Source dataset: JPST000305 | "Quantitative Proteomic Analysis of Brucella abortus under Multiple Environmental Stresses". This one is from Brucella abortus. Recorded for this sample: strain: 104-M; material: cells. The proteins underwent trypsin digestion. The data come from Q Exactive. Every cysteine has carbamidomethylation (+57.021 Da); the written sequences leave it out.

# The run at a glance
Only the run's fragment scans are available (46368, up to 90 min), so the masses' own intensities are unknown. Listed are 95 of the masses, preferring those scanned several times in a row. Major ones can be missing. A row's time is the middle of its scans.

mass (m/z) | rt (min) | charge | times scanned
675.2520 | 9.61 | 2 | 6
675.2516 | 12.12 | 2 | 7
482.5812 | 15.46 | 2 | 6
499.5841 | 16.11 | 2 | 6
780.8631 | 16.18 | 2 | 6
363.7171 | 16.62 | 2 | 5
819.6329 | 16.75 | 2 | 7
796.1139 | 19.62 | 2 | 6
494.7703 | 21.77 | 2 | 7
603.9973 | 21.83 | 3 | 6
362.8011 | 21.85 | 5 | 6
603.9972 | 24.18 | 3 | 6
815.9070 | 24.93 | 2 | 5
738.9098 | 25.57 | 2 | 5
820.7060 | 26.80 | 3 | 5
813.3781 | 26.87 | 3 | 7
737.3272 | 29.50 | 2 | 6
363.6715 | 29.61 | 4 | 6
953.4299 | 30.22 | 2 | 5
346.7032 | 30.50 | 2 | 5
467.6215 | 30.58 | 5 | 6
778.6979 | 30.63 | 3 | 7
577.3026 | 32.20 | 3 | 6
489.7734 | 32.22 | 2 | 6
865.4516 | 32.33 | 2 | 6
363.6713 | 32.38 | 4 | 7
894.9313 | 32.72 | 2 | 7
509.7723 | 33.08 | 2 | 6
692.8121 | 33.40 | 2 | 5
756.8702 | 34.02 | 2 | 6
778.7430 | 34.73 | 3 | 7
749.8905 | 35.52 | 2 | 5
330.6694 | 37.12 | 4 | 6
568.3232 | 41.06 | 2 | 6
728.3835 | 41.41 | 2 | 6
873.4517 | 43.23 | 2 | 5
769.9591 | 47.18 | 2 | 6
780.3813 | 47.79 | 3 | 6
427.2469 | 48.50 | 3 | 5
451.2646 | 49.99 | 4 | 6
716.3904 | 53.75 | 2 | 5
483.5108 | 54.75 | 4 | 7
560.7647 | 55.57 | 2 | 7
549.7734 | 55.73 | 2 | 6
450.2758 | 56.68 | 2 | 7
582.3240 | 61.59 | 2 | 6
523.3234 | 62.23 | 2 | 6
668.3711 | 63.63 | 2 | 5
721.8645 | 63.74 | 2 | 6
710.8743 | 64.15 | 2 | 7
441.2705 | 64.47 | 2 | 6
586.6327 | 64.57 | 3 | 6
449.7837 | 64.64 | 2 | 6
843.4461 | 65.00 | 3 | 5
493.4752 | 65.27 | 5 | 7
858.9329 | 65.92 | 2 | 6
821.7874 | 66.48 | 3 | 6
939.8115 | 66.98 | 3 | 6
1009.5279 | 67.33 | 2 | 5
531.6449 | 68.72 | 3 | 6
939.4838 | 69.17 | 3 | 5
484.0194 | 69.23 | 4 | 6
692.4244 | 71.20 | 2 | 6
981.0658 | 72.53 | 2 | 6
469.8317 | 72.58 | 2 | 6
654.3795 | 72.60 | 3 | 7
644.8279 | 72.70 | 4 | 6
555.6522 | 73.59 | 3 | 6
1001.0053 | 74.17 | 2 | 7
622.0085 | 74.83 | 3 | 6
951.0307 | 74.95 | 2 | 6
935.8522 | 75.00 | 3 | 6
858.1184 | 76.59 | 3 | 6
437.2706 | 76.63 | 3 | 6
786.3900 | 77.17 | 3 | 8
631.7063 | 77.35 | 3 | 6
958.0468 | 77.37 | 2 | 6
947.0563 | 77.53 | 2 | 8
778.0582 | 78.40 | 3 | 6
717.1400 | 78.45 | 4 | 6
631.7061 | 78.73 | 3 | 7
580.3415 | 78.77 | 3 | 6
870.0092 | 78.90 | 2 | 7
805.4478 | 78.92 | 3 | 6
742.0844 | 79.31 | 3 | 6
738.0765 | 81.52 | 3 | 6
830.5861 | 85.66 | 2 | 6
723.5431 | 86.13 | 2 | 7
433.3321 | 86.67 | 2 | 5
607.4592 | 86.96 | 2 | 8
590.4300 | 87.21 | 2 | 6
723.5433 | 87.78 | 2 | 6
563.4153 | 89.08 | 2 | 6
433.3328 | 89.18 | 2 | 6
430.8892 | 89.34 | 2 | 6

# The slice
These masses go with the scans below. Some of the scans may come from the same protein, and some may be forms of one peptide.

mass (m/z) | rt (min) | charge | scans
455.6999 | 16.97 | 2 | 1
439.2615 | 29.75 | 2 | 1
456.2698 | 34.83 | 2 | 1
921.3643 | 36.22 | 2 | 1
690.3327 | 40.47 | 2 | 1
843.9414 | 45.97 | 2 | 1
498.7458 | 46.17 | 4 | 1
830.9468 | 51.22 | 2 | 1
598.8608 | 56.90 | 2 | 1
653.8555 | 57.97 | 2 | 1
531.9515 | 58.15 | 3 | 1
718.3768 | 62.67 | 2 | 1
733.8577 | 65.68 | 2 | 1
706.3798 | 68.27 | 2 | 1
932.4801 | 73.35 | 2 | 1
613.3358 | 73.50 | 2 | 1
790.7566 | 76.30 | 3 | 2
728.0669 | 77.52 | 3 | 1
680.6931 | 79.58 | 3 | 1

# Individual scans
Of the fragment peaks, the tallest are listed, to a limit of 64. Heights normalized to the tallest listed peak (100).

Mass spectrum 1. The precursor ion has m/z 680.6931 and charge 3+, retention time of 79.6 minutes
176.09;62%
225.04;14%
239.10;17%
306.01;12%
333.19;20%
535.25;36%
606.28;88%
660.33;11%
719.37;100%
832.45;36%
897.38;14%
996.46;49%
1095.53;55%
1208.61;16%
Annotated peaks:
333.19,y3
535.25,y5
606.28,y6
719.37,y7
832.45,y8
897.38,b9
996.46,b10
1095.53,b11
1208.61,b12
Proposed peptides: {"LGDPNDLDGVVLLLASDASR": 0.90}

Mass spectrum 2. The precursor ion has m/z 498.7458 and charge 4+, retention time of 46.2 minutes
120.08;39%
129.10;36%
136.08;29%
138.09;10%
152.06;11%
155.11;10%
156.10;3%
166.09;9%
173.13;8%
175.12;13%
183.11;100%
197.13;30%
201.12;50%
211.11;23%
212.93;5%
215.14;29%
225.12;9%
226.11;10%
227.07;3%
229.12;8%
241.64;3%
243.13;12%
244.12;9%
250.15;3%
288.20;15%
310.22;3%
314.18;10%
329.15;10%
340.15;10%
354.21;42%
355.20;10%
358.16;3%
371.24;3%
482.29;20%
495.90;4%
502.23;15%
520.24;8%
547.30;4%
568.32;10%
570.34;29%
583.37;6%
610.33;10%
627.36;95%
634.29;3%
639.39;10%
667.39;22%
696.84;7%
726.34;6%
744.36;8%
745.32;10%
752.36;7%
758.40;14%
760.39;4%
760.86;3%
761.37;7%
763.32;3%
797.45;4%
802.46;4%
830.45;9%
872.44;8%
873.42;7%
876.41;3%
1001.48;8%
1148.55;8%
Annotated peaks: nothing assigned
Proposed peptides: no peptide assigned

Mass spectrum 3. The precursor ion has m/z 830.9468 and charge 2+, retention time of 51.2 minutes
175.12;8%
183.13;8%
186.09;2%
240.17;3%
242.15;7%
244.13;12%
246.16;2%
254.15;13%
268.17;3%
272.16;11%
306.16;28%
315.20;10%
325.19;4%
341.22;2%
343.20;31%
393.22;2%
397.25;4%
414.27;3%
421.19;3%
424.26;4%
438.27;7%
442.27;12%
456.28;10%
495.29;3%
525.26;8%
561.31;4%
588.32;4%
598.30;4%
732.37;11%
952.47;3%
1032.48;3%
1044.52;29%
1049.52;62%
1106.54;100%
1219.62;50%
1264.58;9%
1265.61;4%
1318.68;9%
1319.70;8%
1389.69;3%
Annotated peaks:
175.12,y1
242.15,internal-AAV
244.13,internal-TAA
246.16,y2
254.15,b3-H2O
268.17,internal-LGP
272.16,b3
315.20,a4
325.19,b4-H2O
341.22,internal-AVLG
343.20,b4
414.27,a5
424.26,b5-H2O
442.27,b5
525.26,y10^2+
561.31,y5
732.37,y7
952.47,y9
1049.52,y10
1106.54,y11
1219.62,y12
Proposed peptides: {"VTAAVLGPGYGNPAFAR": 0.99}

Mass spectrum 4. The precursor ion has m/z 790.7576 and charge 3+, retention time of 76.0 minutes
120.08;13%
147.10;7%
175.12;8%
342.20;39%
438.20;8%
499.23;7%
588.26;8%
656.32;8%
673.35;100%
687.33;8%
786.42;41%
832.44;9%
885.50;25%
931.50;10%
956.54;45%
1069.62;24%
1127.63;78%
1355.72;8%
Annotated peaks:
175.12,y1
588.26,b7
656.32,y6-NH3
673.35,y6
687.33,b8
786.42,y7
885.50,y8
956.54,y9
1069.62,y10
Proposed peptides: {"ASTDAAAVVTGADAVLAVIPAQAMR picked at isotope +1": 0.90}

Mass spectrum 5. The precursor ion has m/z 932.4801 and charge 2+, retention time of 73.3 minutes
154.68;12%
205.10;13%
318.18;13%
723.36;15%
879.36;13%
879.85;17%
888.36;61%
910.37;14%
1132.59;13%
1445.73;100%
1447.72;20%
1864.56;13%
Annotated peaks:
205.10,b2
318.18,b3
723.36,y12^2+
1132.59,y9
1445.73,y12
Proposed peptides: {"FGLTPSETETVEWLVR": 0.90}

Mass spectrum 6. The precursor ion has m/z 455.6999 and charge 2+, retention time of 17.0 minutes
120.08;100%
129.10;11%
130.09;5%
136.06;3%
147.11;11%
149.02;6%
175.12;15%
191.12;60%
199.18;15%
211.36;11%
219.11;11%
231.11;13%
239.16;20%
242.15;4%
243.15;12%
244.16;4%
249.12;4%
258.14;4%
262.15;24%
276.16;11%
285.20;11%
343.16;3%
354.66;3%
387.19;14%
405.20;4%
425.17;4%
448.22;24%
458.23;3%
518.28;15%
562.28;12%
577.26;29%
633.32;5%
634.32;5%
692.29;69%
Annotated peaks:
120.08,immonium F
175.12,y1
191.12,a2
219.11,b2
262.15,y2
448.22,y4
577.26,y5
692.29,y6
Proposed peptides: {"AFDEGESR": 0.99}

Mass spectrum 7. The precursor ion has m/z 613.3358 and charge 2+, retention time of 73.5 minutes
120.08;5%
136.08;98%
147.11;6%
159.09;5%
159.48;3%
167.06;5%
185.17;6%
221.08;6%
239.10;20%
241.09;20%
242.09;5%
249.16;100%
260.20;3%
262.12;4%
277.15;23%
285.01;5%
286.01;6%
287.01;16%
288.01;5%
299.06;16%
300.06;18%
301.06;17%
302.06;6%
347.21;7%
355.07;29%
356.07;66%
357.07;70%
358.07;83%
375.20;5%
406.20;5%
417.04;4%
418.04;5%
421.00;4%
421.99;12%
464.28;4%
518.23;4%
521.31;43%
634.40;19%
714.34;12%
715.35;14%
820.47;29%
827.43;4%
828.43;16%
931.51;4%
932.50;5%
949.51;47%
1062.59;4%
Annotated peaks:
120.08,immonium F
136.08,immonium Y
147.11,y1
159.09,immonium W
249.16,a2
260.20,y2
262.12,internal-GGF
277.15,b2
375.20,internal-IGGF
406.20,b3
464.28,y4
521.31,y5
634.40,y6
820.47,y7
931.51,y8-H2O
932.50,y8-NH3
949.51,y8
1062.59,y9
Proposed peptides: {"YLEWIGGFLK": 0.99}

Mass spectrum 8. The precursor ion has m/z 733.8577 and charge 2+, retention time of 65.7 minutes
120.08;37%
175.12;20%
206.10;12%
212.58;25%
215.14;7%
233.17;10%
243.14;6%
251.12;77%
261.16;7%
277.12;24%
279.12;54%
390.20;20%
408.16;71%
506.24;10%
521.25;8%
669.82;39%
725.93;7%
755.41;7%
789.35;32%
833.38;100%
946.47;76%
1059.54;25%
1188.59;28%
Annotated peaks:
120.08,immonium F
175.12,y1
215.14,internal-LT
243.14,internal-EL
251.12,a2
277.12,internal-FE
279.12,b2
390.20,internal-FEL
408.16,b3
506.24,y4
521.25,b4
833.38,y7
946.47,y8
1059.54,y9
1188.59,y10
Proposed peptides: {"MFELLTPEEMAR": 0.99}

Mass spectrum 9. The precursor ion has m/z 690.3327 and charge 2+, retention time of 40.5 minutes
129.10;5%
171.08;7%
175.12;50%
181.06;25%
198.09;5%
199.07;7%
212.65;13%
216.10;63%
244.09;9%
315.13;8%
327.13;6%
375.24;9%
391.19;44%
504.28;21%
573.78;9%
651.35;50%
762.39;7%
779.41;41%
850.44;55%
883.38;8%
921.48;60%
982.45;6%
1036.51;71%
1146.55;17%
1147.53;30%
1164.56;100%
Annotated peaks:
175.12,y1
198.09,b2-H2O
199.07,b2-NH3
216.10,b2
244.09,internal-QD
315.13,internal-QDA
327.13,b3-NH3
391.19,y3
504.28,y4
573.78,y10-H2O^2+
651.35,y5
762.39,y6-NH3
779.41,y6
850.44,y7
921.48,y8
1036.51,y9
1146.55,y10-H2O
1147.53,y10-NH3
1164.56,y10
Proposed peptides: {"SQQDAAQFITDR": 0.99}

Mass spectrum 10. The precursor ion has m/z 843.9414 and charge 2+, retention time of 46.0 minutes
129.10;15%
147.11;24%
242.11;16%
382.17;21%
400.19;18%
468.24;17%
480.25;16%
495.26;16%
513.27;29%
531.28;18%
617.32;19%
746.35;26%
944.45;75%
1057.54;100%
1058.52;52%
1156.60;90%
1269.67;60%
Annotated peaks:
129.10,y1-H2O
147.11,y1
400.19,b5-H2O
480.25,y4
513.27,b6-H2O
531.28,b6
746.35,y6
944.45,y8
1057.54,y9
1156.60,y10
1269.67,y11
Proposed peptides: {"SSATALVLTPHEGEFK": 0.90}

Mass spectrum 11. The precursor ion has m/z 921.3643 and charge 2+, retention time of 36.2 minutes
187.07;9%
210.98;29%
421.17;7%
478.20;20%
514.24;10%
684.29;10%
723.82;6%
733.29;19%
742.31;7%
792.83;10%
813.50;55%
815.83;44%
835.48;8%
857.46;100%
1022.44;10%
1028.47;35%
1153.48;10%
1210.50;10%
Annotated peaks: nothing assigned
Proposed peptides: unidentified

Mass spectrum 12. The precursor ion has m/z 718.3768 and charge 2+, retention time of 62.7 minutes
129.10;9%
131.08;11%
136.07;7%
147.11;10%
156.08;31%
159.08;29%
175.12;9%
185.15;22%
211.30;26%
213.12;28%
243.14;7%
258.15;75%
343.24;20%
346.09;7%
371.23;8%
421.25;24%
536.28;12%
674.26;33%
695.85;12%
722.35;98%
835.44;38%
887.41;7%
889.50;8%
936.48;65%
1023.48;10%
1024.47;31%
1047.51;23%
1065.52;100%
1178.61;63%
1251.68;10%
Annotated peaks:
131.08,a2
159.08,b2
175.12,y1
243.14,internal-IE
258.15,b3
343.24,a4
371.23,b4
421.25,y3
536.28,y4
722.35,y6
835.44,y7
936.48,y8
1047.51,y9-H2O
1065.52,y9
1178.61,y10
Proposed peptides: {"SAVIETLGEDFVR": 0.99}

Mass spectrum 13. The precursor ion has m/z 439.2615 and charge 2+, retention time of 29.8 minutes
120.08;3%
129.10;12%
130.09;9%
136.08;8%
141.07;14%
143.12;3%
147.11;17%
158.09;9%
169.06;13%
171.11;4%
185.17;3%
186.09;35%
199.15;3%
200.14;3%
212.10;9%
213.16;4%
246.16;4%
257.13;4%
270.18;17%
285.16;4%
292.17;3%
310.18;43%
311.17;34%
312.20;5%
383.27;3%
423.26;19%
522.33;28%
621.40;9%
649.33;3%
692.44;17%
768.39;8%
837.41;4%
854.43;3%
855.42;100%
Annotated peaks:
129.10,y1-H2O
130.09,y1-NH3
136.08,immonium Y
143.12,internal-AV-CO
147.11,y1
158.09,a2
169.06,b2-NH3
171.11,internal-AV
185.17,internal-VI-CO
186.09,b2
199.15,internal-VV
213.16,internal-VI
257.13,b3
270.18,internal-AVV
285.16,internal-NAV
292.17,y2-H2O
310.18,y2
383.27,internal-AVVI
423.26,y3
522.33,y4
621.40,y5
692.44,y6
Proposed peptides: {"ANAVVIYK": 0.99}

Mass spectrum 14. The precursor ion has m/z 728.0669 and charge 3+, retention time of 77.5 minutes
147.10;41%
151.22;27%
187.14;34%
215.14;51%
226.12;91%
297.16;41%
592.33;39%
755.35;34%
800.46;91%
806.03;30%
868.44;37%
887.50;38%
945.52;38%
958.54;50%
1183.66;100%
Annotated peaks:
187.14,internal-TL-CO
215.14,internal-TL
226.12,internal-PQ
297.16,internal-PQA
592.33,y11^2+
755.35,b8-H2O
800.46,y7
868.44,b9-H2O
887.50,y8
958.54,y9
1183.66,y11
Proposed peptides: {"N(+0.98)GLSELGTLIPQASPIVLCAK": 0.60}

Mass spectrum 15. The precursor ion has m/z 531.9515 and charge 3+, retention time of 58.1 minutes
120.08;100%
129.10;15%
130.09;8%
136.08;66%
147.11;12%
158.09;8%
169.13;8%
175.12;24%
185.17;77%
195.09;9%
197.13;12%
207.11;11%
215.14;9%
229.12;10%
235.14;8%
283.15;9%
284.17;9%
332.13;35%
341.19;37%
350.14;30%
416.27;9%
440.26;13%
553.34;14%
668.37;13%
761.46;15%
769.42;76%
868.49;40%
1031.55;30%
Annotated peaks:
120.08,immonium F
129.10,y1-H2O
130.09,y1-NH3
136.08,immonium Y
147.11,y1
185.17,a2
195.09,internal-GH
229.12,internal-ID
284.17,y2
332.13,internal-DSF-H2O
341.19,y3
350.14,internal-DSF
440.26,y4
553.34,y5
668.37,y6
769.42,y7
868.49,y8
1031.55,y9
Proposed peptides: {"VIDSFYVTDLVGHK picked at isotope +1": 0.99}

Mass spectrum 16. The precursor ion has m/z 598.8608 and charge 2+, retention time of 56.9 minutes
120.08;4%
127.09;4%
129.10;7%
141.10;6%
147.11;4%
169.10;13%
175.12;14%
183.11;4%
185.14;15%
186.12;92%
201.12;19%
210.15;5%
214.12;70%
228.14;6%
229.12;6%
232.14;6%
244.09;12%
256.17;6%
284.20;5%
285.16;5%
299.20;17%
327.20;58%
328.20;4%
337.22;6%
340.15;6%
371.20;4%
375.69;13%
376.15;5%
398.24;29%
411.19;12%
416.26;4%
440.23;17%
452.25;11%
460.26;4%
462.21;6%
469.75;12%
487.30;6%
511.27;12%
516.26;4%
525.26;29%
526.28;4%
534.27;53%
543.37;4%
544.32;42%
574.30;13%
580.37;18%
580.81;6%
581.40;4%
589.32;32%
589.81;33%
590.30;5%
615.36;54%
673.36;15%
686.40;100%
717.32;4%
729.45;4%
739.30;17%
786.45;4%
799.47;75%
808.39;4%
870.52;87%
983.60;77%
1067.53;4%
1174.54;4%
Annotated peaks:
175.12,y1
186.12,a2
214.12,b2
232.14,y2
256.17,internal-AIA
284.20,internal-VLA
327.20,b3
328.20,y3-NH3
398.24,b4
416.26,y4
487.30,y5
544.32,y6
615.36,y7
686.40,y8
870.52,y10
983.60,y11
Proposed peptides: {"NVLAIAAGAAIGR": 0.99}

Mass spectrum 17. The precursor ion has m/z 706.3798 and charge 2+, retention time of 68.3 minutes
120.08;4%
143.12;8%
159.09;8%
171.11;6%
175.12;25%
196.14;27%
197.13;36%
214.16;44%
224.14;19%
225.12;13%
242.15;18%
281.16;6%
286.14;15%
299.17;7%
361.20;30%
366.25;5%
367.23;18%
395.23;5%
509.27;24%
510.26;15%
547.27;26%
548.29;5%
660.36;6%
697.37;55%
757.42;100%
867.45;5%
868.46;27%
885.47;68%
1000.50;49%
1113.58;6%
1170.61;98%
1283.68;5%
Annotated peaks:
143.12,internal-LG-CO
159.09,immonium W
171.11,internal-LG
175.12,y1
214.16,a2
224.14,b2-H2O
225.12,b2-NH3
242.15,b2
281.16,b3-H2O
286.14,internal-GLD
299.17,b3
361.20,y2
395.23,b4-NH3
509.27,b5-H2O
510.26,b5-NH3
547.27,y3
548.29,y8-H2O^2+
660.36,y4
697.37,prec-H2O^2+
757.42,y5
868.46,y6-NH3
885.47,y6
1000.50,y7
1113.58,y8
1170.61,y9
1283.68,y10
Proposed peptides: {"QLGLDQPLWWR": 0.99}

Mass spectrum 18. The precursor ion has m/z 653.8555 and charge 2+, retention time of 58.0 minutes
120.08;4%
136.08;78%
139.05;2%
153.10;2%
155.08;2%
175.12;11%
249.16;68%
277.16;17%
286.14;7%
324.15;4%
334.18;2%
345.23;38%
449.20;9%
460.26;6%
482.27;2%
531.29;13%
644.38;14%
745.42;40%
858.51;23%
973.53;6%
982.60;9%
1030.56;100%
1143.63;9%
Annotated peaks:
136.08,immonium Y
175.12,y1
249.16,a2
277.16,b2
286.14,internal-LGD
334.18,b3
345.23,y3
449.20,b4
460.26,y4
531.29,y5
644.38,y6
745.42,y7
858.51,y8
973.53,y9
1030.56,y10
1143.63,y11
Proposed peptides: {"YLGDITLADGIR": 0.99}

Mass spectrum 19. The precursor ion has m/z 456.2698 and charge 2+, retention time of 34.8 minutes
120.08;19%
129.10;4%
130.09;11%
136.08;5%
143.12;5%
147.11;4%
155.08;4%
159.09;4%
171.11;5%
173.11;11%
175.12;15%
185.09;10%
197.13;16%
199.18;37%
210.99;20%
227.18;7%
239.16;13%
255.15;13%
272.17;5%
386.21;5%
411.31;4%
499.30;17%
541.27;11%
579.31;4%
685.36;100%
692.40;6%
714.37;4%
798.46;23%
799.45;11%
Annotated peaks:
143.12,internal-LG-CO
171.11,internal-LG
175.12,y1
199.18,a2
227.18,b2
255.15,y2-NH3
272.17,y2
386.21,y3
499.30,y4
685.36,y6
798.46,y7
Proposed peptides: {"ILGEINPR": 0.99}

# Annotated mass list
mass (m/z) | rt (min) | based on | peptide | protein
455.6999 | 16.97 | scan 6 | AFDEGESR | Hypothetical 2-deoxy-d-gluconate 3-dehydrogenase (Q579J5)
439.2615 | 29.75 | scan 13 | ANAVVIYK | nnrE
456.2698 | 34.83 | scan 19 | ILGEINPR | nnrE
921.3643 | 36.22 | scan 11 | unknown | -
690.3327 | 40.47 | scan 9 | SQQDAAQFITDR | nnrE
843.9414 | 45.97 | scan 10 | SSATALVLTPHEGEFK | nnrE
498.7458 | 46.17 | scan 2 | unknown | -
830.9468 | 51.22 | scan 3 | VTAAVLGPGYGNPAFAR | nnrE
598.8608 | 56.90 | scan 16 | NVLAIAAGAAIGR | gpsA
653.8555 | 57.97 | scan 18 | YLGDITLADGIR | gpsA
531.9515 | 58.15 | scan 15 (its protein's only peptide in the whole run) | VIDSFYVTDLVGHK picked at isotope +1 | glnD (rests on one peptide)
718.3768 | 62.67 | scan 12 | SAVIETLGEDFVR | Peptide ABC transporter, permease protein (Q576V1)
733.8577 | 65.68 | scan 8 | MFELLTPEEMAR | nnrE
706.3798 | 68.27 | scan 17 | QLGLDQPLWWR | Peptide ABC transporter, permease protein (Q576V1)
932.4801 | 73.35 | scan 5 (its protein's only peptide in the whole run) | FGLTPSETETVEWLVR | glnD (rests on one peptide)
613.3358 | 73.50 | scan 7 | YLEWIGGFLK | Peptide ABC transporter, permease protein (Q576V1)
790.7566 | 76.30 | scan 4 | ASTDAAAVVTGADAVLAVIPAQAMR picked at isotope +1 | gpsA
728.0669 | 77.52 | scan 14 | N(+0.98)GLSELGTLIPQASPIVLCAK (uncertain) | gpsA, if the peptide is right
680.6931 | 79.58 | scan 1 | LGDPNDLDGVVLLLASDASR | Hypothetical 2-deoxy-d-gluconate 3-dehydrogenase (Q579J5)

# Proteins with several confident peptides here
- Scans 1 and 6: 2 peptides of Hypothetical 2-deoxy-d-gluconate 3-dehydrogenase (BruAb2_0253, Q579J5). These scans cover residues 73-80 and 215-234 of its 249 residues.
- Scans 3, 8, 9, 10, 13 and 19: 6 peptides of Bifunctional NAD(P)H-hydrate repair enzyme (nnrE, Q57DC3). These scans cover residues 1-12, 206-213, 295-306, 308-324, 367-382 and 406-413 of its 501 residues.
- Scans 4, 16 and 18: 3 peptides of Glycerol-3-phosphate dehydrogenase [NAD(P)+] (gpsA, Q57B06). These scans cover residues 50-86 and 191-203 of its 326 residues. Scan 14 may belong here too.
- Scans 5 and 15: 2 peptides of Bifunctional uridylyltransferase/uridylyl-removing enzyme (glnD, Q57FN0). These scans cover residues 568-583 and 886-899 of its 934 residues.
- Scans 7, 12 and 17: 3 peptides of Peptide ABC transporter, permease protein (BruAb2_0951, Q576V1). These scans cover residues 54-74 and 202-214 of its 317 residues.